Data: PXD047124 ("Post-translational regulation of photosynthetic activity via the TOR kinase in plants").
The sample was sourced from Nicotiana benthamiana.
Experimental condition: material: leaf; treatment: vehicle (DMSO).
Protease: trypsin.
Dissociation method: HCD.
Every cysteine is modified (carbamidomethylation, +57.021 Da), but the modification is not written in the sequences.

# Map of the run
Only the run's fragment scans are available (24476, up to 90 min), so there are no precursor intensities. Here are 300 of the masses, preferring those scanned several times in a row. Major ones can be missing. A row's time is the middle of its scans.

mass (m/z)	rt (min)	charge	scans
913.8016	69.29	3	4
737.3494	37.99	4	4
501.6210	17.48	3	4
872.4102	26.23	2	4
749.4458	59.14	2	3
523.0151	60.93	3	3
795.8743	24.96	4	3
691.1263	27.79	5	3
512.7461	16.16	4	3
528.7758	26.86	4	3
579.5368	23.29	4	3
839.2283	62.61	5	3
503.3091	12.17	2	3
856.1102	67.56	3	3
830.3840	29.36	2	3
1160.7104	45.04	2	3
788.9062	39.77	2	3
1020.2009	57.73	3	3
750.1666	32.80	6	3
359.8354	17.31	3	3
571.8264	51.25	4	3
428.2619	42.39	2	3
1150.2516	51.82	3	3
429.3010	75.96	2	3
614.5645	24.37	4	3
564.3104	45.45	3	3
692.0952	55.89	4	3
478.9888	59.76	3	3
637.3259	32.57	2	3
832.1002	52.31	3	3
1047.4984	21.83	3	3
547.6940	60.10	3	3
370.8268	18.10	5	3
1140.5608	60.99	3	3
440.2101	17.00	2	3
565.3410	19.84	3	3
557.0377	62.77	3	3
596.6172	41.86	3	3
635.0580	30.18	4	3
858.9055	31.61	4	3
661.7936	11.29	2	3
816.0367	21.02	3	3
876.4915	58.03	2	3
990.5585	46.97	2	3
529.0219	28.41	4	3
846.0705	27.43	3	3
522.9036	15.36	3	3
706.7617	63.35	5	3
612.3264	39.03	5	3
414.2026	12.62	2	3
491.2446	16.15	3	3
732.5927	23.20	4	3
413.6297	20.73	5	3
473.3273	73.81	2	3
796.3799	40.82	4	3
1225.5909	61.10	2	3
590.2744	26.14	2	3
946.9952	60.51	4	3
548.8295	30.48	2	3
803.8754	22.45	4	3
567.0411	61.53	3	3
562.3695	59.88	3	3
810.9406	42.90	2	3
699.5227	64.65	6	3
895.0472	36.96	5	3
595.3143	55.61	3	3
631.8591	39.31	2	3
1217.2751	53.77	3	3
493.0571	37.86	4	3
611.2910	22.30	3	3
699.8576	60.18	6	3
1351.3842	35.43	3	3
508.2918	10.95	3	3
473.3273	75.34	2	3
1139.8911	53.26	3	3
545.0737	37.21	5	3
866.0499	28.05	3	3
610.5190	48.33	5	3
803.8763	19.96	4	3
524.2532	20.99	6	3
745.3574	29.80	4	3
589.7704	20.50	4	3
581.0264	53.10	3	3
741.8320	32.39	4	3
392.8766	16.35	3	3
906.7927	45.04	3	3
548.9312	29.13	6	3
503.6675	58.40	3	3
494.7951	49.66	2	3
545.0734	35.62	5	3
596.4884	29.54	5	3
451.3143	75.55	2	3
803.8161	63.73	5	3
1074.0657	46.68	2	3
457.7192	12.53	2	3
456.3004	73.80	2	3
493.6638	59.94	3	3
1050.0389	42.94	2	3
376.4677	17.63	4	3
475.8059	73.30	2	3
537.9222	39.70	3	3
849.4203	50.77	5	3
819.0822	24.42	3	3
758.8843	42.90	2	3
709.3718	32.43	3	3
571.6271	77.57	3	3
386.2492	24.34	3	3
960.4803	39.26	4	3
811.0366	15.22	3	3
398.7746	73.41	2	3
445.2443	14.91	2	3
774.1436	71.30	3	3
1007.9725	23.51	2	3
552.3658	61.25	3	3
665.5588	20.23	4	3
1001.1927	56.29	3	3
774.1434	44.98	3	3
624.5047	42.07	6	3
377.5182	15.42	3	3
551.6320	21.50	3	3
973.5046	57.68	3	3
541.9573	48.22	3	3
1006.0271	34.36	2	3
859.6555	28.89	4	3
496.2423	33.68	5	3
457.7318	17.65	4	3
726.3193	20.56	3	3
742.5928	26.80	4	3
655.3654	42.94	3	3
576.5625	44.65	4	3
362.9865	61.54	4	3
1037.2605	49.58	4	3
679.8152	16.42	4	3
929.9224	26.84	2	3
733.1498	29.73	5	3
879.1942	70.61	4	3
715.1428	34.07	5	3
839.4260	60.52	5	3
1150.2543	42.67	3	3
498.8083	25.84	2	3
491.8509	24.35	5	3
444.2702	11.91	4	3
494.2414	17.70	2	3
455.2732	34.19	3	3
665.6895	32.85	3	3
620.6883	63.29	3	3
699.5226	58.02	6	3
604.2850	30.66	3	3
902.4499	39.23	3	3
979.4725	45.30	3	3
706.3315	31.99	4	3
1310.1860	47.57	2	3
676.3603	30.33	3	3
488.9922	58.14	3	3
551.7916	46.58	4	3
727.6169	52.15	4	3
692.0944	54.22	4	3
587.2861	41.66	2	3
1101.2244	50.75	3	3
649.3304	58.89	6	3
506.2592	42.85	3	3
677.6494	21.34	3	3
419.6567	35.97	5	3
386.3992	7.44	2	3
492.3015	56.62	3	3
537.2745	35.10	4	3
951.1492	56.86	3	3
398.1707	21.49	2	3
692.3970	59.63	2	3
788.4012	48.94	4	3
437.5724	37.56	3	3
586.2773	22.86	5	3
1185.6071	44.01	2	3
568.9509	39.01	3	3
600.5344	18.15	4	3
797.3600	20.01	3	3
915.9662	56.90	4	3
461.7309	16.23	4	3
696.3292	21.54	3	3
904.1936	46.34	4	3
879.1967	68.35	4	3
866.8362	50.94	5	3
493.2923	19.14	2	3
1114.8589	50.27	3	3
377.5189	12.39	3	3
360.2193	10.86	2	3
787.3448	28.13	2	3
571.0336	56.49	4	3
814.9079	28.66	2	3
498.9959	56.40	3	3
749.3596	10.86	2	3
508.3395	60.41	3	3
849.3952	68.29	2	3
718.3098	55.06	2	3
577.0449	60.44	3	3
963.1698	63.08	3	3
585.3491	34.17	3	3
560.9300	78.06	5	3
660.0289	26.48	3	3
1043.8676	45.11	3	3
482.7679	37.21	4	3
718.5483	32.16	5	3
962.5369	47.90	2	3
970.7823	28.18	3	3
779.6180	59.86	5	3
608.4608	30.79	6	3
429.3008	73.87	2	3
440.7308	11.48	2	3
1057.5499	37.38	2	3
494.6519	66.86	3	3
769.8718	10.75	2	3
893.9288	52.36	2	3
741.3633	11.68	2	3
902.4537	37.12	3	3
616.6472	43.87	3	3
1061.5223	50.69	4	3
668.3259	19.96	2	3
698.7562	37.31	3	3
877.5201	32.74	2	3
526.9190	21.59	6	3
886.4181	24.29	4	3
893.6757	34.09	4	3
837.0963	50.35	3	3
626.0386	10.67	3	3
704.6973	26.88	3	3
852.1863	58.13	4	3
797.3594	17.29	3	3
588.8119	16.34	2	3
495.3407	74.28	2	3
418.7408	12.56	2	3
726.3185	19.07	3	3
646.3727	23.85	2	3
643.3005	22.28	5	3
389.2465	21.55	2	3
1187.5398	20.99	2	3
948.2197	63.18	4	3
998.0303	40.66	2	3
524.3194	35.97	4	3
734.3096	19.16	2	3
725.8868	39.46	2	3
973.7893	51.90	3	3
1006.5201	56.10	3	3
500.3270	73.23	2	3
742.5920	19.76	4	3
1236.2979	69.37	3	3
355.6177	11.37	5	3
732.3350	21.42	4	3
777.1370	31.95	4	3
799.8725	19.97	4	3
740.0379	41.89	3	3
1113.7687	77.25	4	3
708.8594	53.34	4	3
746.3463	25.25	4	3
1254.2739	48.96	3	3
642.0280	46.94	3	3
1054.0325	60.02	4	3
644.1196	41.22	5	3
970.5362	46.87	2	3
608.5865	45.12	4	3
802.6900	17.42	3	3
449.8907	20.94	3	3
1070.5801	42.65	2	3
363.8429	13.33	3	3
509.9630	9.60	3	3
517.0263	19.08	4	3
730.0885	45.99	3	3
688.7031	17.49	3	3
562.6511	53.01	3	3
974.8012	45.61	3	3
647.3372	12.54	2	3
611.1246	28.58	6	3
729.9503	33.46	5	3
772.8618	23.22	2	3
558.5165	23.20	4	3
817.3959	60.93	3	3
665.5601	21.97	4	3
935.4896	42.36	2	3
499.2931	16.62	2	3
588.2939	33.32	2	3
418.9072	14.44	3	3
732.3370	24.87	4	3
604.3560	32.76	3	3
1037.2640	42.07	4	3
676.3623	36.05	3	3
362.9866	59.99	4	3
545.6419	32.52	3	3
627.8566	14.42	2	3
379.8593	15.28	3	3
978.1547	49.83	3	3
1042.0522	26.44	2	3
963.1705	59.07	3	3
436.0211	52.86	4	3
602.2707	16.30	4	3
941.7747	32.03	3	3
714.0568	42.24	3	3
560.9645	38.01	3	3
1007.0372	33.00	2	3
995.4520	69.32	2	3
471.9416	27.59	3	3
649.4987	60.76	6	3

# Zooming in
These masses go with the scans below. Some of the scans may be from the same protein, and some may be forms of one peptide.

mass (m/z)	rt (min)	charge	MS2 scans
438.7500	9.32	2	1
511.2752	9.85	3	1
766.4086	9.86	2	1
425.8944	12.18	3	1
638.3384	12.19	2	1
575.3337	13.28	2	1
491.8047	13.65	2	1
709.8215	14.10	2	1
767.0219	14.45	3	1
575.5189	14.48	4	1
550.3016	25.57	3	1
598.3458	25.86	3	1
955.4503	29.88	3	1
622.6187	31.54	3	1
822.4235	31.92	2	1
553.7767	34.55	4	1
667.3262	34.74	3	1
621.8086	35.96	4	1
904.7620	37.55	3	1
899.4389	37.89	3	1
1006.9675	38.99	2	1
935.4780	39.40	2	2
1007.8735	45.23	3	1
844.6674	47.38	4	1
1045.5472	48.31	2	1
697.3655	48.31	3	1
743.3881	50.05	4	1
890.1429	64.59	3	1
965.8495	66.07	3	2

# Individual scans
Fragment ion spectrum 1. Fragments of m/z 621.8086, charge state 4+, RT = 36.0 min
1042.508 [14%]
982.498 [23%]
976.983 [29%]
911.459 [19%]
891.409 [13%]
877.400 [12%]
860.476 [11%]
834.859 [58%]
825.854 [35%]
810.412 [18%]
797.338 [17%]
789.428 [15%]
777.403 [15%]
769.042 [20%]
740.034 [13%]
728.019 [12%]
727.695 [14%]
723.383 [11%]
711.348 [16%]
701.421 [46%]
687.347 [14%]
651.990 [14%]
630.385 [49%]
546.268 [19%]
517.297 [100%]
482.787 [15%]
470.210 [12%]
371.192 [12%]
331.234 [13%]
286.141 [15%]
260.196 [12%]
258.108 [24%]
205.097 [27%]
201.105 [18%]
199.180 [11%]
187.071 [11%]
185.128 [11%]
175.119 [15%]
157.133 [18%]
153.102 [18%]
Assignments: 976.983 y_18++; 205.097 b_2; 982.498 y_8; 911.459 y_7; 810.412 y_6; 175.119 y_1; 1042.508 y_19++; 727.695 y_20+++; 723.383 y_5
Best candidate: FGVPMGYGGPHAAFLATSQEYKR, 90%
Source protein: Glycine cleavage system P protein (LOC107783010, A0A1S3Z4R3, Nicotiana tabacum)

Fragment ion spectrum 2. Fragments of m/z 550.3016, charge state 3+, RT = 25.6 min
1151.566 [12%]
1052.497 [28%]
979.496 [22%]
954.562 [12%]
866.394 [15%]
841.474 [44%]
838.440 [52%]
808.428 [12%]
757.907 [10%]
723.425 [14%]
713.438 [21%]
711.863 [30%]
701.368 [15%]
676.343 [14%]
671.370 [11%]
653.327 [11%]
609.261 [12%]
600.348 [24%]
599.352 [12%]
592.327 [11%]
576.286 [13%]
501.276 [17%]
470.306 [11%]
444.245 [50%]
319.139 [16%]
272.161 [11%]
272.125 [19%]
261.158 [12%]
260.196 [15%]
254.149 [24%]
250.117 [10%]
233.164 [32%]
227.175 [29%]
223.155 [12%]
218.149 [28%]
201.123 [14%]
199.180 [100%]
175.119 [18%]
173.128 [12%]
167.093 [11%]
Assignments: 199.180 a_2; 444.245 y_4; 711.863 y_13++; 227.175 b_2; 218.149 y_2; 1052.497 y_9; 254.149 internal IAS-H2O; 201.123 y_2-NH3; 676.343 y_12++; 576.286 y_10++; 808.428 y_7; 1151.566 y_10; 272.161 internal IAS; 671.370 y_6
Best candidate: LIASLVDEHNIPEAK, 99%
Source protein: Mevalonate kinase (LOC104220250, S5NWP1, Nicotiana sylvestris)

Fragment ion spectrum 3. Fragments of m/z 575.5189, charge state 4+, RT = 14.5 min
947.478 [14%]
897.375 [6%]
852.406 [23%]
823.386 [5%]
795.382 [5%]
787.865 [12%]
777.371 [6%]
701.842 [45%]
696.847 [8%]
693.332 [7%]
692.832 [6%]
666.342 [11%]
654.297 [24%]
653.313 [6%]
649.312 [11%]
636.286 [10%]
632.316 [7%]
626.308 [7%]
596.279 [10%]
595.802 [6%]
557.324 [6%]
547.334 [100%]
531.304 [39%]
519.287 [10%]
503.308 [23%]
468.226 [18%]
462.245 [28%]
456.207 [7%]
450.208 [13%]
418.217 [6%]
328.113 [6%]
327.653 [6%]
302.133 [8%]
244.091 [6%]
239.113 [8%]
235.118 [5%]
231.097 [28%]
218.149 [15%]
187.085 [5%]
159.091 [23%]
Assignments: 701.842 y_13++; 654.297 b_6; 159.091 immonium W; 218.149 y_2; 947.478 y_9; 450.208 b_5-H2O; 787.865 y_15++; 649.312 y_6; 636.286 b_6-H2O; 239.113 b_2; 693.332 y_13-NH3++; 626.308 internal PDDKGI; 456.207 internal PDDK; 777.371 y_7; 692.832 y_13-H2O++; 244.091 internal AGD; 328.113 internal DPD; 653.313 y_12++; 897.375 b_9; 595.802 y_11++; 327.653 b_6++; 823.386 y_16++
Best candidate: HTAGTWAGDPDDKGIQTTNDAK, 99%
Source protein: Calreticulin (LOC104234366, A0A1U7XIC5, Nicotiana sylvestris)

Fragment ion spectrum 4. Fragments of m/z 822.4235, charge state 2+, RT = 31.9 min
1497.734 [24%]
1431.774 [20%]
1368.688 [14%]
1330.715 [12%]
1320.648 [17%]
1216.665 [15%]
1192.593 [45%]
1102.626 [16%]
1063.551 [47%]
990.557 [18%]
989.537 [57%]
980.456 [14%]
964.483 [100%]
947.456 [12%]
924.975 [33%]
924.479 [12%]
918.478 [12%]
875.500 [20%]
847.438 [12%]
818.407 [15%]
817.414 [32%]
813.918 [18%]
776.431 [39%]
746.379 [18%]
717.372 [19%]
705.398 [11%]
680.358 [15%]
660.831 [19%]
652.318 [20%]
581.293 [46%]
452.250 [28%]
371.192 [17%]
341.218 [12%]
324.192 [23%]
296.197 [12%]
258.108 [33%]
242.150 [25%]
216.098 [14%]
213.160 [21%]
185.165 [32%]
Assignments: 964.483 y_8; 1063.551 y_9; 581.293 b_5; 1192.593 y_10; 258.108 internal QE; 185.165 internal VI-CO; 817.414 y_7; 452.250 b_4; 242.150 internal IQ; 1497.734 b_13; 324.192 b_3; 213.160 internal VI; 652.318 y_11-NH3++; 717.372 y_12++; 660.831 y_11++; 746.379 y_6; 371.192 internal IQE; 1320.648 y_11; 680.358 b_6; 1368.688 b_12; 296.197 a_3; 341.218 internal VIQ; 947.456 y_8-NH3
Best candidate: (-17.03)-QVIQEVFANREAEK, 99%
Source protein: Calreticulin (LOC104234366, A0A1U7XIC5, Nicotiana sylvestris)

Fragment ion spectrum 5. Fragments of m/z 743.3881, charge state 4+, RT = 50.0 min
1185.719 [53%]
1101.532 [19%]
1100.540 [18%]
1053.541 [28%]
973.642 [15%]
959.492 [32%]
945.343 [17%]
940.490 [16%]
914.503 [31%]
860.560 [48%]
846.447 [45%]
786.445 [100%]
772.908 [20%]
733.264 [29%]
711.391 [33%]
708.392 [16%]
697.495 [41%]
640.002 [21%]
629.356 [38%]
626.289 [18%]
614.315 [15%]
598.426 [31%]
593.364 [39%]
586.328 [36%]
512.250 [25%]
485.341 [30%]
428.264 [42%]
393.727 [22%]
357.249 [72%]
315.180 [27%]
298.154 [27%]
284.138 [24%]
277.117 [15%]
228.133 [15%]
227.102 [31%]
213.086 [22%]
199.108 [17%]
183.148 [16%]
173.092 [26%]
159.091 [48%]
Assignments: 357.249 y_3; 1185.719 y_10; 159.091 immonium W; 860.560 y_7; 846.447 y_14++; 428.264 b_3; 697.495 y_6; 593.364 y_10++; 711.391 b_5; 959.492 y_16++; 227.102 internal PE; 598.426 y_5; 485.341 y_4; 733.264 internal PEFEDD; 1053.541 b_8; 298.154 b_2-NH3; 315.180 b_2; 512.250 internal PWID; 284.138 internal PW; 213.086 internal DP; 640.002 y_16+++; 772.908 y_13++; 626.289 internal PWIDN; 199.108 internal PE-CO; 708.392 y_12++; 277.117 internal EF; 973.642 y_8
Best candidate: WKIPWIDNPEFEDDPDLYVLKPIK, 99%
Source protein: Calreticulin (LOC104234366, A0A1U7XIC5, Nicotiana sylvestris)

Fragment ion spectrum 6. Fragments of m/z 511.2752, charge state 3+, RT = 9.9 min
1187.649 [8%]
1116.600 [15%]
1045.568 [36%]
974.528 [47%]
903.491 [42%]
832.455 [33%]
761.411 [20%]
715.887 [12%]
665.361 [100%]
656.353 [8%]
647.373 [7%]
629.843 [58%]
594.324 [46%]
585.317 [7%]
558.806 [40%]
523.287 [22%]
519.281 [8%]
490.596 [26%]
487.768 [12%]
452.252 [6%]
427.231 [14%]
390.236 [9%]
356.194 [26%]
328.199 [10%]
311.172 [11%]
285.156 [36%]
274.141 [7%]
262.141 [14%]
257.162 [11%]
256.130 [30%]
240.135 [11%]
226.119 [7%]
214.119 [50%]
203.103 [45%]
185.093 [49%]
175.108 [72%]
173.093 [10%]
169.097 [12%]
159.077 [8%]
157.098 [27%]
Assignments: 665.361 y_14++; 175.108 a_2; 629.843 y_13++; 214.119 internal AAA; 185.093 b_2-H2O; 974.528 y_9; 594.324 y_12++; 203.103 b_2; 903.491 y_8; 558.806 y_11++; 1045.568 y_10; 285.156 internal AAAA; 832.455 y_7; 256.130 b_3-H2O; 523.287 y_10++; 761.411 y_6; 1116.600 y_11; 262.141 y_2; 715.887 y_15++; 487.768 y_9++; 173.093 internal TA; 390.236 y_3; 1187.649 y_12; 519.281 y_4; 656.353 y_14-H2O++; 274.141 b_3; 585.317 y_12-H2O++; 647.373 y_5; 452.252 y_8++
Best candidate: TTAAAAAAAANKEKDK, 99%
Source protein: Histone H2A (LOC104217304, A0A1U7VCM2, Nicotiana sylvestris)

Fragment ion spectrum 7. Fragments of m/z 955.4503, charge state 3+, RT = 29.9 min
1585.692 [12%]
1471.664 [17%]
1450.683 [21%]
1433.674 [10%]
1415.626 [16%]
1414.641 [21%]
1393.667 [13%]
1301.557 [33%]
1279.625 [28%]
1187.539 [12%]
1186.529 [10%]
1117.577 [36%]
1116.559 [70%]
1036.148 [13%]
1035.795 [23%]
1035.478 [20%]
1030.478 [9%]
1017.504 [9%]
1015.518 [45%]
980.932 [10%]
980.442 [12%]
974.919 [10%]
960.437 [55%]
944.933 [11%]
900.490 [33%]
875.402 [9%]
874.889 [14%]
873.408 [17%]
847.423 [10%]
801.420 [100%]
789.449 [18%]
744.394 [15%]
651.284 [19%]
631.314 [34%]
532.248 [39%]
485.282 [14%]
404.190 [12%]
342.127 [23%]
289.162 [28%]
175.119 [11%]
Assignments: 801.420 y_7; 1116.559 y_10; 960.437 b_9; 1015.518 y_9; 532.248 y_4; 631.314 y_5; 1301.557 b_12; 900.490 y_8; 1279.625 y_11; 289.162 y_2; 342.127 internal PED; 1450.683 y_13; 1414.641 b_13; 651.284 b_12++; 1471.664 b_14; 873.408 b_8; 744.394 y_6; 874.889 b_16++; 1393.667 y_12; 404.190 y_3; 1585.692 b_15; 1187.539 b_11 iso1; 175.119 y_1; 1186.529 b_11; 1433.674 y_13-NH3
Best candidate: LADNRESSSPEDLGNYTDVGLVQDNR, 99%
Source protein: Uncharacterized protein LOC104210585 isoform X1 (LOC104210585, A0A1U7UYJ9, Nicotiana sylvestris)

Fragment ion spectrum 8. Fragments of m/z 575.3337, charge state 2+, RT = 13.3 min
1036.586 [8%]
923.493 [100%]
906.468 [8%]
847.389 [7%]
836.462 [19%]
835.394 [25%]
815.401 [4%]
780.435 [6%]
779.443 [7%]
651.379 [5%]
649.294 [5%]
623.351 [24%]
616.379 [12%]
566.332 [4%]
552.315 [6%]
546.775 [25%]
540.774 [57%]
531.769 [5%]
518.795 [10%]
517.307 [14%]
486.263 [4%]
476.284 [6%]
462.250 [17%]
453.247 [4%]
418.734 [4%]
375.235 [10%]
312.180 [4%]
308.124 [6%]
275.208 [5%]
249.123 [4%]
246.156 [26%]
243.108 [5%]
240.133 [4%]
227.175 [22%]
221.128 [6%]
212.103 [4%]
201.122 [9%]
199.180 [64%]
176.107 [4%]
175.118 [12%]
Assignments: 923.493 y_8; 199.180 a_2; 227.175 b_2; 836.462 y_7; 462.250 y_8++; 517.307 y_4; 616.379 y_5; 518.795 y_9++; 201.122 internal LS; 1036.586 y_9; 906.468 y_8-NH3; 779.443 y_6; 308.124 internal SGY; 243.108 internal NQ; 275.208 y_2; 453.247 y_8-H2O++; 418.734 y_7++; 566.332 parent-H2O++
Best candidate: LLSGYVNQKK, 99%
Source protein: Calreticulin (LOC104234366, A0A1U7XIC5, Nicotiana sylvestris)

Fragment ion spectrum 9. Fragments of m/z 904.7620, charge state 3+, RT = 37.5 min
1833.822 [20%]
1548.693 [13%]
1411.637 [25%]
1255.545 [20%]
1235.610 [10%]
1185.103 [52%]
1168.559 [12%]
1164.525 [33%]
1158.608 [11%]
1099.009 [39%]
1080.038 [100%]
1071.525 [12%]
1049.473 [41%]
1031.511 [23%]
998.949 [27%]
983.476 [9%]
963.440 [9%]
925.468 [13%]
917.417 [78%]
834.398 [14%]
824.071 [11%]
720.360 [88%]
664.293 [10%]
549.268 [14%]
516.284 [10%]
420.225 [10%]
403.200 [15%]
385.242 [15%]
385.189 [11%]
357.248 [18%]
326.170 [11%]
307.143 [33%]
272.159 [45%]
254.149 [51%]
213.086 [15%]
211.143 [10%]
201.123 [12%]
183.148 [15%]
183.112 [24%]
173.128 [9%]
Assignments: 720.360 b_14-H2O++; 917.417 y_16++; 1049.473 y_18++; 1099.009 y_19++; 307.143 y_2; 998.949 y_17++; 1411.637 y_12; 183.112 internal VT-H2O; 1833.822 y_16; 1255.545 y_10; 403.200 y_3-NH3; 834.398 y_7; 549.268 y_4; 1548.693 y_13; 201.123 internal VT; 516.284 b_5; 420.225 y_3; 664.293 y_5; 963.440 y_8; 173.128 internal VT-CO
Best candidate: LAALM(+15.99)VTYPSTHGVYEEGIDEICK, 85%; else anything else, 15%
Source protein: Glycine cleavage system P protein (LOC107783010, A0A1S3Z4R3, Nicotiana tabacum)

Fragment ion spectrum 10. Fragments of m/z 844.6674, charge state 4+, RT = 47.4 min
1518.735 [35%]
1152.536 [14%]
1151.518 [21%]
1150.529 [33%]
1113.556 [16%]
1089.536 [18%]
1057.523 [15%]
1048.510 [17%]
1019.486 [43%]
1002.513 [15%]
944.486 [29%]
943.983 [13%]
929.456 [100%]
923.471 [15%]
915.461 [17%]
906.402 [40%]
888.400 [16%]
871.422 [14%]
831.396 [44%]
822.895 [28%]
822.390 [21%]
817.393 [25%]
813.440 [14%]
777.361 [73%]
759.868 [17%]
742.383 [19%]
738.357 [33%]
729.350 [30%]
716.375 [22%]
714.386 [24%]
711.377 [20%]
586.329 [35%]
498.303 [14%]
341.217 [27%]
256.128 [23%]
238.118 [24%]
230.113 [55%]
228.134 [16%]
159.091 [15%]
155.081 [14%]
Assignments: 929.456 b_16++; 777.361 y_7; 831.396 b_14++; 1019.486 y_9; 906.402 y_8; 1518.735 y_14; 738.357 b_13++; 1150.529 y_10; 729.350 b_13-H2O++; 822.895 b_14-H2O++ iso1; 238.118 internal GPT-H2O; 256.128 internal GPT; 822.390 b_14-H2O++; 759.868 y_14++; 1048.510 b_19-NH3++; 1113.556 b_20++; 888.400 y_8-H2O; 159.091 immonium W; 1002.513 b_8; 498.303 b_4; 155.081 internal GP
Best candidate: RLIDYGFHGPTMSWPVPGTLMIEPTESESK, 90%
Source protein: Glycine cleavage system P protein (LOC107783010, A0A1S3Z4R3, Nicotiana tabacum)

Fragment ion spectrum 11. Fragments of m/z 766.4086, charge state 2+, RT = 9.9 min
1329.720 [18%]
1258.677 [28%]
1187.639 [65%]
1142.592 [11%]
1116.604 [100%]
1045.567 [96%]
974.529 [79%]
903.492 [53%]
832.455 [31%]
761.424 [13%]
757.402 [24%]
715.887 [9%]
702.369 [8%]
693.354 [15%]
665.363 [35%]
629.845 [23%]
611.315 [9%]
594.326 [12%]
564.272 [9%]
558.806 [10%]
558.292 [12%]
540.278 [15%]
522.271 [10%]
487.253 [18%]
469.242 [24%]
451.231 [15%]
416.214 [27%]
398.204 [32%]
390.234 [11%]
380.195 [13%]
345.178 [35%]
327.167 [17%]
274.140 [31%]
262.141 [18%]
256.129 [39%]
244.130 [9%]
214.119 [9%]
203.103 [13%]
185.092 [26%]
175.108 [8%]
Same neutral mass as scan 6, in a different charge state and at about the same time. The peaks in common include scan 6's y_10, y_11, y_11++, y_12, y_12++, y_13++, y_14++ and y_15++.
Assignments: 1116.604 y_11; 1045.567 y_10; 974.529 y_9; 1187.639 y_12; 903.492 y_8; 256.129 b_3-H2O; 345.178 b_4; 665.363 y_14++; 398.204 b_5-H2O; 832.455 y_7; 274.140 b_3; 1258.677 y_13; 416.214 b_5; 185.092 b_2-H2O; 469.242 b_6-H2O; 757.402 parent-H2O++; 629.845 y_13++; 1329.720 y_14; 262.141 y_2; 487.253 b_6; 327.167 b_4-H2O; 540.278 b_7-H2O; 693.354 b_15++; 761.424 y_6; 203.103 b_2; 594.326 y_12++; 558.292 b_7; 390.234 y_3; 1142.592 b_13; 558.806 y_11++; 244.130 y_2-H2O; 715.887 y_15++; 214.119 internal AAA; 611.315 b_8-H2O; 175.108 a_2
Best candidate: TTAAAAAAAANKEKDK, 99%
Source protein: Histone H2A (LOC104217304, A0A1U7VCM2, Nicotiana sylvestris)

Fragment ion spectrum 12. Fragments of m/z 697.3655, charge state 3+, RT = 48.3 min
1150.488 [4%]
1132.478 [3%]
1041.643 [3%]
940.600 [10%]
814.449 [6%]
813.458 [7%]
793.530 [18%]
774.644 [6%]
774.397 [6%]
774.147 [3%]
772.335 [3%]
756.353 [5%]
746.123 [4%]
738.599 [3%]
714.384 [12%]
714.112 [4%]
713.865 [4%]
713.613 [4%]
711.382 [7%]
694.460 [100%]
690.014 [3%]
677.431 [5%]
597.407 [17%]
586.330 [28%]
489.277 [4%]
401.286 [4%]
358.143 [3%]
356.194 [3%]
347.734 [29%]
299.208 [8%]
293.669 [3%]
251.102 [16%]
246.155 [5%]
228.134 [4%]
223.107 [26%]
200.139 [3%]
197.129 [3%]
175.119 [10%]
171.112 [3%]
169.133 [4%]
Assignments: 694.460 y_6; 347.734 y_6++; 223.107 a_2; 793.530 y_7; 597.407 y_5; 251.102 b_2; 175.119 y_1; 940.600 y_8; 299.208 y_5++; 677.431 y_6-NH3; 1150.488 b_10; 169.133 internal VP-CO; 401.286 y_3; 1041.643 y_9; 197.129 internal VP; 1132.478 b_10-H2O; 171.112 internal IG; 772.335 b_7
Best candidate: SYIGMGYYNTFVPPVILR, 99%
Source protein: Glycine cleavage system P protein (LOC107783010, A0A1S3Z4R3, Nicotiana tabacum)

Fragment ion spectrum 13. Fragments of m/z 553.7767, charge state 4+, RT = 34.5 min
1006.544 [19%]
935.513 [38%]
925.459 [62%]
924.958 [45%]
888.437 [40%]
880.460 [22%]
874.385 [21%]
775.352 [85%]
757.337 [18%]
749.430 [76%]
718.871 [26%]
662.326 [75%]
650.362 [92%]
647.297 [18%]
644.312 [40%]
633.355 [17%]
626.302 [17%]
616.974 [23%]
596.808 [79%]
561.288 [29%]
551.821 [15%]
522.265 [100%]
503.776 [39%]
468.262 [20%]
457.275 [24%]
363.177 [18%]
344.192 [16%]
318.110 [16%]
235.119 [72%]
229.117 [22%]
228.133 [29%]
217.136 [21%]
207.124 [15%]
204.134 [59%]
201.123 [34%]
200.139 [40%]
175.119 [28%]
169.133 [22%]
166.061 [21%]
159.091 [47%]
Assignments: 522.265 y_4; 650.362 y_5; 775.352 b_8; 596.808 y_10++; 749.430 y_6; 662.326 y_11++; 235.119 internal PH; 925.459 y_16++ iso1; 159.091 immonium W; 924.958 y_16++; 888.437 b_9; 644.312 b_7; 503.776 y_8++; 935.513 y_7; 561.288 y_9++; 175.119 y_1; 718.871 y_12++; 616.974 y_16+++; 468.262 y_7++; 1006.544 y_8; 757.337 b_8-H2O; 363.177 b_4; 647.297 internal PHPPSM; 626.302 b_7-H2O; 318.110 internal MAD; 207.124 internal PH-CO
Best candidate: GAPHPPSMLMADAWVKPYSR as its M+1 isotope, 99%
Source protein: Glycine cleavage system P protein (LOC107783010, A0A1S3Z4R3, Nicotiana tabacum)

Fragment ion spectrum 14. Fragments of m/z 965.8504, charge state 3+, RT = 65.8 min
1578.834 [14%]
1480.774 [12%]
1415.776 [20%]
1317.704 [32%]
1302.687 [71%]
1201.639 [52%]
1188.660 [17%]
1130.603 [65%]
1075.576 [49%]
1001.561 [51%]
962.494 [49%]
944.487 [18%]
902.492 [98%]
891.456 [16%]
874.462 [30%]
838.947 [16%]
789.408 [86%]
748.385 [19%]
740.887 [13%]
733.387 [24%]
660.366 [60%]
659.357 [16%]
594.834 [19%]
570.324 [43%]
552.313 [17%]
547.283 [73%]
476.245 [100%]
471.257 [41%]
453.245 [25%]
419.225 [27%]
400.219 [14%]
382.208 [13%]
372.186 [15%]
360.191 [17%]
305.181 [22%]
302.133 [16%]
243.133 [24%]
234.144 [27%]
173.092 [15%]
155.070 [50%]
Assignments: 476.245 y_5; 902.492 y_9; 789.408 y_8; 547.283 y_6; 1302.687 y_13; 1130.603 y_11; 660.366 y_7; 1201.639 y_12; 1001.561 y_10; 962.494 b_11; 1075.576 b_12; 570.324 b_7; 471.257 b_6; 1317.704 b_14; 234.144 y_2; 419.225 y_4; 453.245 b_6-H2O; 243.133 internal LE; 733.387 b_8; 305.181 y_3; 1415.776 y_14; 944.487 b_11-H2O; 1188.660 b_13; 552.313 b_7-H2O; 891.456 b_10; 302.133 internal TAE; 173.092 internal AT; 400.219 b_5; 1578.834 y_15; 382.208 b_5-H2O; 1480.774 b_15
Best candidate: VGATAAVYSAAILEYLTAEVLELAGNASK, 99%
Source protein: Histone H2A (LOC104217304, A0A1U7VCM2, Nicotiana sylvestris)

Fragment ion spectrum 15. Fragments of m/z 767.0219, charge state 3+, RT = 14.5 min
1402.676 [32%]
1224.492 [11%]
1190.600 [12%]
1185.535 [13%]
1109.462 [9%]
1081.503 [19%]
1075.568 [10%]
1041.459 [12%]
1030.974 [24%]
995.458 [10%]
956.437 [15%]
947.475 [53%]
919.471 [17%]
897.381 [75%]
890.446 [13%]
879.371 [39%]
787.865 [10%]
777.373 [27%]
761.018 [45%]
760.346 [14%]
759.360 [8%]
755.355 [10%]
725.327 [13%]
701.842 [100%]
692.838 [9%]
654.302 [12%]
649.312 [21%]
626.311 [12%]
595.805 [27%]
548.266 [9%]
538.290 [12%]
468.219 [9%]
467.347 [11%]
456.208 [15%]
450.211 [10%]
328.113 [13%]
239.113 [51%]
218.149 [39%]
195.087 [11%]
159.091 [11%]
Same neutral mass as scan 3, at another charge and at about the same time. The peaks in common include scan 3's b_9, y_2, y_6, y_7, y_9, y_11++, y_13++ and y_15++.
Assignments: 701.842 y_13++; 897.381 b_9; 947.475 y_9; 239.113 b_2; 761.018 parent-H2O+++; 218.149 y_2; 879.371 b_9-H2O; 1402.676 y_13; 777.373 y_7; 595.805 y_11++; 1030.974 y_20++; 649.312 y_6; 1081.503 y_21++; 456.208 internal PDDK; 760.346 y_7-NH3; 328.113 internal DPD; 890.446 y_8; 725.327 b_7; 654.302 b_6; 626.311 internal PDDKGI; 1041.459 b_20++; 538.290 y_10++; 1190.600 y_11; 159.091 immonium W; 1224.492 b_12; 787.865 y_15++; 995.458 y_19++; 1075.568 y_10; 450.211 b_5-H2O; 692.838 y_13-H2O++; 548.266 y_5; 468.219 b_5; 1109.462 b_11; 759.360 y_14++
Best candidate: HTAGTWAGDPDDKGIQTTNDAK, 99%
Source protein: Calreticulin (LOC104234366, A0A1U7XIC5, Nicotiana sylvestris)

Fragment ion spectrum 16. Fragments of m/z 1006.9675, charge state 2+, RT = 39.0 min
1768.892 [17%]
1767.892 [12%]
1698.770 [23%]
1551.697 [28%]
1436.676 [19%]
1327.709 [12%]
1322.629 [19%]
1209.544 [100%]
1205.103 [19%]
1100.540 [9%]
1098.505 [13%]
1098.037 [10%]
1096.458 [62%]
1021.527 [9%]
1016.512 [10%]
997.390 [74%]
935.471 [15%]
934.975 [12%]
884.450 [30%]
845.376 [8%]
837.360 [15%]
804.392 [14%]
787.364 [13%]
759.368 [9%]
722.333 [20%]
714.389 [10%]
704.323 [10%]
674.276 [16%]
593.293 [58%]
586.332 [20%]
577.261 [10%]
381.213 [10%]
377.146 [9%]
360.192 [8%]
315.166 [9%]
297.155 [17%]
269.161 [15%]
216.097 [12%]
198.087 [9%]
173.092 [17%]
Assignments: 1209.544 y_10; 997.390 y_8; 1096.458 y_9; 593.293 y_5; 1551.697 y_13; 1698.770 y_14; 722.333 y_6; 1436.676 y_12; 1322.629 y_11; 297.155 b_4-H2O; 674.276 b_7-NH3; 837.360 y_7; 804.392 b_8; 787.364 b_8-NH3; 216.097 b_3; 381.213 y_3; 577.261 b_6; 704.323 y_6-H2O; 198.087 b_3-H2O; 377.146 internal FDN; 315.166 b_4
Best candidate: AGSVFDNILVCDEPDYAK, 99%
Source protein: Calreticulin (LOC104234366, A0A1U7XIC5, Nicotiana sylvestris)

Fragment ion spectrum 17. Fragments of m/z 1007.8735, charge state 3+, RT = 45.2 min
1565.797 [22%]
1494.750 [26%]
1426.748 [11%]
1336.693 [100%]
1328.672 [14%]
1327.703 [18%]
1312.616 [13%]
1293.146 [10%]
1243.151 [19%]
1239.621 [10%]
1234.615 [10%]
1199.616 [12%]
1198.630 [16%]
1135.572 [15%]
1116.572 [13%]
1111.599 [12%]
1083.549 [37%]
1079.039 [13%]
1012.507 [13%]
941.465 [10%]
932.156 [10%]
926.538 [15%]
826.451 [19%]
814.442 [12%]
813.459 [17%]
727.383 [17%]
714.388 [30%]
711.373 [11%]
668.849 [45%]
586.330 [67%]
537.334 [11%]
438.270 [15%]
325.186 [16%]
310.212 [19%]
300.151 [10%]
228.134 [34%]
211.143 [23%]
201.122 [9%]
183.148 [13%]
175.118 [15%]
Assignments: 1336.693 y_13; 668.849 y_13++; 1083.549 y_10; 228.134 b_2; 1494.750 y_15; 211.143 internal PL; 1565.797 y_16; 826.451 y_7; 310.212 internal PLV; 727.383 y_6; 325.186 b_3; 175.118 y_1; 438.270 b_4; 183.148 internal PL-CO; 1079.039 y_21++; 1012.507 y_9; 1199.616 y_23++; 537.334 b_5; 1234.615 y_24-NH3++; 300.151 internal DIA; 932.156 y_27+++; 941.465 y_8; 201.122 internal LS
Best candidate: LNPLVSQLSLYDIAGTPGVAADVSHINTR, 99%
Source protein: Malate dehydrogenase (LOC104212592, A0A1U7VD24, Nicotiana sylvestris)

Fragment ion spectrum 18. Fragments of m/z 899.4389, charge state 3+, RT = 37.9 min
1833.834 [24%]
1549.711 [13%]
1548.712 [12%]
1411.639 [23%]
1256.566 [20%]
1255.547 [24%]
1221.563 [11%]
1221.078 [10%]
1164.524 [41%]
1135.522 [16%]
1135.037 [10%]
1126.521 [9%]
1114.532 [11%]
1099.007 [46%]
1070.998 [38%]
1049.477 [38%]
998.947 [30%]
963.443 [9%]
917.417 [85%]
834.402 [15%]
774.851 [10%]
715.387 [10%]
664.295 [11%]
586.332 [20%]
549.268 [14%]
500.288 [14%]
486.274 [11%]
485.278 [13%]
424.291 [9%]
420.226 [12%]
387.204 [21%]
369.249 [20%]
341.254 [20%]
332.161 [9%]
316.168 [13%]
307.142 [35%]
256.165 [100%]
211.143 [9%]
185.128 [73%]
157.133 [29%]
Compared with scan 9, the neutral mass is about 15.97 Da lighter. The peaks in common include scan 9's y_8, y_10, y_12, y_16, y_16++, y_17++, y_18++ and y_19++.
Assignments: 256.165 b_3; 917.417 y_16++; 185.128 b_2; 1099.007 y_19++; 1164.524 y_20++; 1049.477 y_18++; 307.142 y_2; 998.947 y_17++; 157.133 a_2; 1255.547 y_10; 1833.834 y_16; 1411.639 y_12; 387.204 internal AALM; 341.254 a_4; 369.249 b_4; 834.402 y_7; 549.268 y_4; 500.288 b_5; 316.168 internal ALM; 420.226 y_3; 664.295 y_5; 1221.078 y_21++; 774.851 y_13++; 332.161 internal MVT; 963.443 y_8
Best candidate: LAALMVTYPSTHGVYEEGIDEICK, 99%
Source protein: Glycine cleavage system P protein (LOC107783010, A0A1S3Z4R3, Nicotiana tabacum)

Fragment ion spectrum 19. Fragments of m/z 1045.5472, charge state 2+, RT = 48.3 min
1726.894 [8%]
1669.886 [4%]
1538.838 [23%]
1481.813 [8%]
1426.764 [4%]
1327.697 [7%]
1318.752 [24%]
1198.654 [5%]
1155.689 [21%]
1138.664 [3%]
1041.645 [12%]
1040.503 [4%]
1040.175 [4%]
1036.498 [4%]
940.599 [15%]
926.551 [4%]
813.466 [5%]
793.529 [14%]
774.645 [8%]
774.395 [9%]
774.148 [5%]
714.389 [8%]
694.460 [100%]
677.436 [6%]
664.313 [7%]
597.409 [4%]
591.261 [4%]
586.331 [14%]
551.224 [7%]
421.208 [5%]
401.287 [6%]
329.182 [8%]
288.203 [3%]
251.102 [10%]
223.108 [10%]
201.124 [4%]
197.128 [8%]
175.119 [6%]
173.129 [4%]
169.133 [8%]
Same neutral mass as scan 12, at another charge and at about the same time. Recurring here: that scan's b_2, y_1, y_3, y_5, y_6, y_7, y_8 and y_9.
Assignments: 694.460 y_6; 1318.752 y_11; 1538.838 y_13; 1155.689 y_10; 940.599 y_8; 793.529 y_7; 1041.645 y_9; 251.102 b_2; 223.108 a_2; 1726.894 y_15; 1481.813 y_12; 197.128 internal VP; 169.133 internal VP-CO; 175.119 y_1; 677.436 y_6-NH3; 401.287 y_3; 421.208 b_4; 591.261 b_6-H2O; 597.409 y_5; 1669.886 y_14; 288.203 y_2; 1138.664 y_10-NH3
Best candidate: SYIGMGYYNTFVPPVILR, 99%
Source protein: Glycine cleavage system P protein (LOC107783010, A0A1S3Z4R3, Nicotiana tabacum)

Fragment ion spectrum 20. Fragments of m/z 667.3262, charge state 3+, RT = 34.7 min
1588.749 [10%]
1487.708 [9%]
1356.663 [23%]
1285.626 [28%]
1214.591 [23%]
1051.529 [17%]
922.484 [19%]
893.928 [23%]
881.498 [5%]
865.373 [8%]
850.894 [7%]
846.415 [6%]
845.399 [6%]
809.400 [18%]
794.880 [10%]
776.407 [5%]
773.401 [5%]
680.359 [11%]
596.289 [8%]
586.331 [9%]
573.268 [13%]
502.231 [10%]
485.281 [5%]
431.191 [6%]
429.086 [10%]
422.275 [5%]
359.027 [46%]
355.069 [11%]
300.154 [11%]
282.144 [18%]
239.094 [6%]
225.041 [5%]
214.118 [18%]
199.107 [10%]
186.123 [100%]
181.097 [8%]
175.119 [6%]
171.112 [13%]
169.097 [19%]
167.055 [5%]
Assignments: 186.123 a_2; 1285.626 y_10; 1356.663 y_11; 1214.591 y_9; 893.928 y_15++; 922.484 y_7; 214.118 b_2; 282.144 internal PTT-H2O; 809.400 y_6; 1051.529 y_8; 171.112 internal PT-CO; 573.268 internal PTTMAA; 300.154 internal PTT; 680.359 y_5; 1588.749 y_13; 502.231 internal PTTMA; 794.880 y_13++; 199.107 internal PT; 1487.708 y_12; 181.097 internal PT-H2O; 596.289 y_15+++; 431.191 internal PTTM; 845.399 y_14++; 422.275 y_3
Best candidate: NVPTTMAAYEIEEEFKK, 99%
Source protein: G3BP-like protein isoform X1 (LOC107781059, A0A1S3YY96, Nicotiana tabacum)

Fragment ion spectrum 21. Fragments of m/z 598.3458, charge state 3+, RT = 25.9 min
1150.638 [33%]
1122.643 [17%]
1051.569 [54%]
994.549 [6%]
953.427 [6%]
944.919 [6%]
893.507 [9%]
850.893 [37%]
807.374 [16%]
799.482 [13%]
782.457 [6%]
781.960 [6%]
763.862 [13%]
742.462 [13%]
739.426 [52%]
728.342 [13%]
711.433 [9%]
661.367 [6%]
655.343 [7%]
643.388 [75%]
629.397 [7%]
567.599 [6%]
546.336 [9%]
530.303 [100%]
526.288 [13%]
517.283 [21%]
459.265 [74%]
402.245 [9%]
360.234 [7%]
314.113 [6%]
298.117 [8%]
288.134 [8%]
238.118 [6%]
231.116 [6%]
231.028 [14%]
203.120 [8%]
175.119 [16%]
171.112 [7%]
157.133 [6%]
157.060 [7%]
Assignments: 530.303 y_6; 643.388 y_7; 459.265 y_5; 1051.569 b_11; 739.426 b_7; 1150.638 b_12; 517.283 b_11-H2O++; 1122.643 a_12; 175.119 y_1; 526.288 b_11++; 742.462 y_8; 799.482 y_9; 402.245 y_4; 893.507 b_9; 711.433 a_7; 203.120 a_2; 171.112 internal AV; 994.549 b_10; 782.457 y_9-NH3; 781.960 y_17++; 231.116 b_2
Best candidate: VMLRPAAPGTGVIAGGAVR, 99%
Source protein: Small ribosomal subunit protein uS5c (LOC104236721, A0A1U7XA87, Nicotiana sylvestris)

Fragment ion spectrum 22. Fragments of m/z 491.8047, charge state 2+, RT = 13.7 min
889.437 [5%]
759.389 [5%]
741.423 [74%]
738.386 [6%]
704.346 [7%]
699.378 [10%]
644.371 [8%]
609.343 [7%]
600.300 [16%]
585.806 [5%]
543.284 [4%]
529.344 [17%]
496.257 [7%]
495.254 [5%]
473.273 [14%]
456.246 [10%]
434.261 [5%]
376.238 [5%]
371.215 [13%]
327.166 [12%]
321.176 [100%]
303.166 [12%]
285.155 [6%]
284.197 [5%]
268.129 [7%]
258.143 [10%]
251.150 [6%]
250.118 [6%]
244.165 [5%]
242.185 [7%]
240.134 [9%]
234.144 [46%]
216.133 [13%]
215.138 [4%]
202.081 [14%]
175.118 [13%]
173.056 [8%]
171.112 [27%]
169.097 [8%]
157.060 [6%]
Assignments: 741.423 y_7; 529.344 y_5; 175.118 y_1; 371.215 y_7++; 644.371 y_6; 242.185 b_2; 284.197 internal VAI
Best candidate: LKPDAVAIR, 75%; else anything else, 25%
Source protein: G3BP-like protein isoform X1 (LOC107781059, A0A1S3YY96, Nicotiana tabacum), if the peptide is right

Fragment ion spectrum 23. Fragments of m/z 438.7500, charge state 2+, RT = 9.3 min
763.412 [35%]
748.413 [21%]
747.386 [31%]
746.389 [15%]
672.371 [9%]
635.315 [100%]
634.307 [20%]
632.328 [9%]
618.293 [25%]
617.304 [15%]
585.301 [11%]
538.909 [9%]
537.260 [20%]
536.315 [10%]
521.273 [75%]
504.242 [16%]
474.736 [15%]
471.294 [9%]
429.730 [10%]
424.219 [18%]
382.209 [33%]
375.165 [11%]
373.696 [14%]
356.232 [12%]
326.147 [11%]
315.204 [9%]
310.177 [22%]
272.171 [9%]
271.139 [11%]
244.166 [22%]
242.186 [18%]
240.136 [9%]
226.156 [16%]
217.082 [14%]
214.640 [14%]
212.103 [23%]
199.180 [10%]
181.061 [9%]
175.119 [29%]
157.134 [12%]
Assignments: 635.315 y_5; 521.273 y_4; 763.412 y_6; 382.209 y_6++; 618.293 y_5-NH3; 212.103 internal NP; 310.177 y_2; 424.219 y_3; 242.186 b_2; 504.242 y_4-NH3; 746.389 y_6-NH3; 373.696 y_6-NH3++; 356.232 b_3; 326.147 internal NPN; 375.165 internal PNY
Best candidate: IKNPNYK, 90%
Source protein: Calreticulin (LOC104234366, A0A1U7XIC5, Nicotiana sylvestris)

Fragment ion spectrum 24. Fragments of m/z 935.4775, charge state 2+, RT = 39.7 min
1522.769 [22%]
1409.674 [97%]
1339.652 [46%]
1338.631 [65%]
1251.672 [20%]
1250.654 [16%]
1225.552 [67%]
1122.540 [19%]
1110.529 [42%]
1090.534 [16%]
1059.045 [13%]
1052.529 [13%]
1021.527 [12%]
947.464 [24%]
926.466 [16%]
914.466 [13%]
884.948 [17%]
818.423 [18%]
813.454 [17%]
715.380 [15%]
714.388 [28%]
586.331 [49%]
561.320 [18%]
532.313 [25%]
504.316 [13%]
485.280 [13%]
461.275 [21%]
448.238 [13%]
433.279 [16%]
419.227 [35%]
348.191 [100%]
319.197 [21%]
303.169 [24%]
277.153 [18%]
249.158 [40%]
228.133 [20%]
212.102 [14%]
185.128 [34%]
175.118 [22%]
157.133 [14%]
Assignments: 348.191 b_3; 1409.674 y_12; 1225.552 y_10; 1338.631 y_11; 1110.529 y_9; 249.158 internal YI-CO; 419.227 internal AYIA; 185.128 b_2; 532.313 b_5; 947.464 y_8; 1522.769 y_13; 461.275 b_4; 319.197 y_3; 561.320 y_5; 277.153 internal YI; 818.423 y_7; 926.466 parent-H2O++; 433.279 a_4; 157.133 a_2; 1052.529 b_9; 504.316 a_5; 448.238 y_4
Best candidate: LAYIALDYEQELETAK, 99%
Source protein: Actin-93 (P93371, Nicotiana tabacum)

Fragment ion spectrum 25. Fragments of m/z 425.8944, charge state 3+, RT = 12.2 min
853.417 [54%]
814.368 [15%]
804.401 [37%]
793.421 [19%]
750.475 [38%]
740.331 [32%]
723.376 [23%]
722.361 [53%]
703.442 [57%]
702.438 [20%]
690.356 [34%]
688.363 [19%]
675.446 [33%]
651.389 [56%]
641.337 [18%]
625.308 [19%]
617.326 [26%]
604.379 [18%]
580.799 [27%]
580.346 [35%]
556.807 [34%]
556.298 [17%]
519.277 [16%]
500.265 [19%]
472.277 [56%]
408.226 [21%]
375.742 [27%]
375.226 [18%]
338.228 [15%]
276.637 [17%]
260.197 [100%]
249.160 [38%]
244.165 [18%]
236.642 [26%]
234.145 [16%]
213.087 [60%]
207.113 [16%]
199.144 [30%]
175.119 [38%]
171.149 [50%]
Assignments: 260.197 y_2; 472.277 y_4; 249.160 a_2; 804.401 b_6; 690.356 b_5; 556.807 y_9++; 236.642 y_4++; 500.265 y_8++; 375.226 y_3
Best candidate: YLREQNPDIK, 99%
Source protein: Cysteine synthase (LOC104232801, A0A1U7X0M4, Nicotiana sylvestris)

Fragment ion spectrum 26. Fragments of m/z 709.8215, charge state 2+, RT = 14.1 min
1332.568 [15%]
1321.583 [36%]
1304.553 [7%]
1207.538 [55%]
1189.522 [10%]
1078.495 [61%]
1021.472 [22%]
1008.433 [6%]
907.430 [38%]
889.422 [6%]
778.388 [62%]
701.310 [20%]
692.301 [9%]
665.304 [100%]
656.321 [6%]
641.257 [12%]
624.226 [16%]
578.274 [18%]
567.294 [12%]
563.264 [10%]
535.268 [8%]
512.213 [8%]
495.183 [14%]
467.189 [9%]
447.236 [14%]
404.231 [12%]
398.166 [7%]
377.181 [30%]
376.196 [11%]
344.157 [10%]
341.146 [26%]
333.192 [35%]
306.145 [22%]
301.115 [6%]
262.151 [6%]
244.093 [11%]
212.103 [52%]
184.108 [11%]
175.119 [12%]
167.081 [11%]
Assignments: 665.304 y_6; 778.388 y_7; 1078.495 y_10; 1207.538 y_11; 212.103 b_2; 907.430 y_8; 1321.583 y_12; 341.146 b_3; 1021.472 y_9; 701.310 parent-NH3++; 578.274 y_5; 624.226 b_6-NH3; 447.236 y_4; 495.183 b_5-NH3; 641.257 b_6; 175.119 y_1; 244.093 internal NE; 184.108 a_2; 376.196 y_3; 1189.522 y_11-H2O; 512.213 b_5; 398.166 b_4; 1304.553 y_12-NH3; 262.151 y_2; 301.115 internal NEG; 889.422 y_8-H2O
Best candidate: PNEGNEISMANSR, 99%
Source protein: Ribosomal protein L19 (LOC104224431, A0A1U7WJF7, Nicotiana sylvestris)

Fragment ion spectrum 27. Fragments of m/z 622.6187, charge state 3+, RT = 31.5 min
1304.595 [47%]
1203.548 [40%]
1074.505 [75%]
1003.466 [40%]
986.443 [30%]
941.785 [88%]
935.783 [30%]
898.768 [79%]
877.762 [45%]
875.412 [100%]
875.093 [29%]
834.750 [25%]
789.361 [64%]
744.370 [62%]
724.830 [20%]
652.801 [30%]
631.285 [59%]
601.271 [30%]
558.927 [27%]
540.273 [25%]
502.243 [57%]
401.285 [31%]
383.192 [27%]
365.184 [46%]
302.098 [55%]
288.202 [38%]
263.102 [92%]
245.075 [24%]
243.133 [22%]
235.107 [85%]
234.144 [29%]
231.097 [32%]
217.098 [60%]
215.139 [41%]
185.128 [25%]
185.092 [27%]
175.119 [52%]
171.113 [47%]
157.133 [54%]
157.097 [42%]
Assignments: 875.412 y_7; 263.102 b_2; 235.107 a_2; 1074.505 y_9; 744.370 y_6; 631.285 y_5; 502.243 y_4; 302.098 internal DEG; 171.113 internal GL; 1304.595 y_11; 365.184 y_3; 215.139 internal LT; 1203.548 y_10; 1003.466 y_8; 231.097 internal TE; 652.801 y_11++; 986.443 y_8-NH3; 234.144 y_2; 245.075 internal DE; 243.133 internal IE
Best candidate: FDEGLTEAQMIEHMSK, 99%
Source protein: Glycine cleavage system P protein (LOC107783010, A0A1S3Z4R3, Nicotiana tabacum)

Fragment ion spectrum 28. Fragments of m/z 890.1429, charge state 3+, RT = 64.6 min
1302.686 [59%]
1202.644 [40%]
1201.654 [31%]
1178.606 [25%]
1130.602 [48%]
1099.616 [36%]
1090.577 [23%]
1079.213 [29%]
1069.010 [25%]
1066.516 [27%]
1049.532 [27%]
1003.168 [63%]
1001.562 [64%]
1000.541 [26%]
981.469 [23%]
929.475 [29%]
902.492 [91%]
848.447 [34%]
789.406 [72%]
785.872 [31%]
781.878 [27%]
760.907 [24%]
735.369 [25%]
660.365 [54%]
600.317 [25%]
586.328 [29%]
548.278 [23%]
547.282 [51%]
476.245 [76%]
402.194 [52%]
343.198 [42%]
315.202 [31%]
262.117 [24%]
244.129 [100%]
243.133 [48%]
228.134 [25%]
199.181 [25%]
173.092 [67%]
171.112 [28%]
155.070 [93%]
Against scan 14, the neutral mass is about 227.12 Da lighter. The peaks in common include scan 14's y_5, y_6, y_7, y_8, y_9, y_10, y_11 and y_13. Moved by the same mass: that scan's b_5 to 173.092 (b_2 here), b_6 to 244.129 (b_3 here), b_7 to 343.198 (b_4 here), b_11 to 735.369 (b_8 here), b_12 to 848.447 (b_9 here).
Assignments: 244.129 b_3; 902.492 y_9; 476.245 y_5; 789.406 y_8; 173.092 b_2; 1001.562 y_10; 1302.686 y_13; 660.365 y_7; 402.194 y_4-NH3; 547.282 y_6; 1130.602 y_11; 243.133 internal LE; 343.198 b_4; 848.447 b_9; 315.202 a_4; 171.112 internal AV; 735.369 b_8; 1090.577 b_11
Best candidate: TAAVYSAAILEYLTAEVLELAGNASK, 99%
Source protein: Histone H2A (LOC104217304, A0A1U7VCM2, Nicotiana sylvestris)

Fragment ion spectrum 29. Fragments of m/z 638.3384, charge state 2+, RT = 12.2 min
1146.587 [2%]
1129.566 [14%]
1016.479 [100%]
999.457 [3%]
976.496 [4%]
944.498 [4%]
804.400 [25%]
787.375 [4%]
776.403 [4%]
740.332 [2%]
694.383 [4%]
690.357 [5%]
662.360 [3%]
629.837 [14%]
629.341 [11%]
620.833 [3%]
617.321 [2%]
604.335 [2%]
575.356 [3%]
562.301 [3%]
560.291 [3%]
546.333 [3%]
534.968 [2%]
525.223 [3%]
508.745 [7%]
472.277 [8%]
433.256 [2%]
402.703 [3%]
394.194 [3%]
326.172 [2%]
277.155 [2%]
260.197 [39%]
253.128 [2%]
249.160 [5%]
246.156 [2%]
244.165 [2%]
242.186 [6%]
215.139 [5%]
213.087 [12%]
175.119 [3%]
Same neutral mass as scan 25, in a different charge state and at about the same time. The peaks in common include that scan's b_5, b_6, y_2 and y_4.
Assignments: 1016.479 b_8; 260.197 y_2; 804.400 b_6; 1129.566 b_9; 213.087 internal PD; 472.277 y_4; 508.745 b_8++; 242.186 y_2-H2O; 690.357 b_5; 249.160 a_2; 787.375 b_6-NH3; 776.403 a_6; 662.360 a_5; 999.457 b_8-NH3; 402.703 b_6++; 562.301 b_4; 394.194 b_6-NH3++; 277.155 b_2; 326.172 internal PDI; 433.256 b_3
Best candidate: YLREQNPDIK, 99%
Source protein: Cysteine synthase (LOC104232801, A0A1U7X0M4, Nicotiana sylvestris)

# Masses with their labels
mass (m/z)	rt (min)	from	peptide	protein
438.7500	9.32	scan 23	IKNPNYK	Calreticulin (A0A1U7XIC5)
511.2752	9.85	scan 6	TTAAAAAAAANKEKDK	Histone H2A (A0A1U7VCM2)
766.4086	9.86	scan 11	TTAAAAAAAANKEKDK	Histone H2A (A0A1U7VCM2)
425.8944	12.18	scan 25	YLREQNPDIK	Cysteine synthase (A0A1U7X0M4)
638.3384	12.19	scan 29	YLREQNPDIK	Cysteine synthase (A0A1U7X0M4)
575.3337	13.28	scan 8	LLSGYVNQKK	Calreticulin (A0A1U7XIC5)
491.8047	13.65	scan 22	LKPDAVAIR (uncertain)	G3BP-like protein isoform X1 (A0A1S3YY96), if the peptide is right
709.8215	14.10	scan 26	PNEGNEISMANSR	Ribosomal protein L19 (A0A1U7WJF7)
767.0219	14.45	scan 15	HTAGTWAGDPDDKGIQTTNDAK	Calreticulin (A0A1U7XIC5)
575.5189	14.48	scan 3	HTAGTWAGDPDDKGIQTTNDAK	Calreticulin (A0A1U7XIC5)
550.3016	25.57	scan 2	LIASLVDEHNIPEAK	Mevalonate kinase (S5NWP1)
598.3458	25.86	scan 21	VMLRPAAPGTGVIAGGAVR	Small ribosomal subunit protein uS5c (A0A1U7XA87)
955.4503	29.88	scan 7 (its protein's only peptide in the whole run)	LADNRESSSPEDLGNYTDVGLVQDNR	Uncharacterized protein LOC104210585 isoform X1 (A0A1U7UYJ9) (rests on one peptide)
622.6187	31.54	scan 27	FDEGLTEAQMIEHMSK	Glycine cleavage system P protein (A0A1S3Z4R3)
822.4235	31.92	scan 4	(-17.03)-QVIQEVFANREAEK	Calreticulin (A0A1U7XIC5)
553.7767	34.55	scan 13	GAPHPPSMLMADAWVKPYSR as its M+1 isotope	Glycine cleavage system P protein (A0A1S3Z4R3)
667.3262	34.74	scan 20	NVPTTMAAYEIEEEFKK	G3BP-like protein isoform X1 (A0A1S3YY96)
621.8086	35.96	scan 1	FGVPMGYGGPHAAFLATSQEYKR	Glycine cleavage system P protein (A0A1S3Z4R3)
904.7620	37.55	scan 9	LAALM(+15.99)VTYPSTHGVYEEGIDEICK	Glycine cleavage system P protein (A0A1S3Z4R3)
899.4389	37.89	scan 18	LAALMVTYPSTHGVYEEGIDEICK	Glycine cleavage system P protein (A0A1S3Z4R3)
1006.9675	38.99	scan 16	AGSVFDNILVCDEPDYAK	Calreticulin (A0A1U7XIC5)
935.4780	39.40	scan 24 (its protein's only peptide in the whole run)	LAYIALDYEQELETAK	Actin-93 (P93371) (rests on one peptide)
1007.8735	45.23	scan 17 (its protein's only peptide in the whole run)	LNPLVSQLSLYDIAGTPGVAADVSHINTR	Malate dehydrogenase (A0A1U7VD24) (rests on one peptide)
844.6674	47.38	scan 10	RLIDYGFHGPTMSWPVPGTLMIEPTESESK	Glycine cleavage system P protein (A0A1S3Z4R3)
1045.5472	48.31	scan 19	SYIGMGYYNTFVPPVILR	Glycine cleavage system P protein (A0A1S3Z4R3)
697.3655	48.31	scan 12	SYIGMGYYNTFVPPVILR	Glycine cleavage system P protein (A0A1S3Z4R3)
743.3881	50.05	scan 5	WKIPWIDNPEFEDDPDLYVLKPIK	Calreticulin (A0A1U7XIC5)
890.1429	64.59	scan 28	TAAVYSAAILEYLTAEVLELAGNASK	Histone H2A (A0A1U7VCM2)
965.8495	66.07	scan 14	VGATAAVYSAAILEYLTAEVLELAGNASK	Histone H2A (A0A1U7VCM2)

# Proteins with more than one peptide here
- Scans 1, 9, 10, 12, 13, 18, 19 and 27: 6 peptides of Glycine cleavage system P protein (LOC107783010, A0A1S3Z4R3, Nicotiana tabacum). These scans cover residues 132-147, 157-174, 347-369, 719-742, 914-943 and 977-996 of its 1046 residues.
- Scans 3, 4, 5, 8, 15, 16 and 23: 6 peptides of Calreticulin (LOC104234366, A0A1U7XIC5, Nicotiana sylvestris). These scans cover residues 66-87, 126-135, 295-301, 304-327 and 338-369 of its 426 residues.
- Scans 6, 11, 14 and 28: 3 peptides of Histone H2A (LOC104217304, A0A1U7VCM2, Nicotiana sylvestris). These scans cover residues 14-29 and 62-90 of its 140 residues.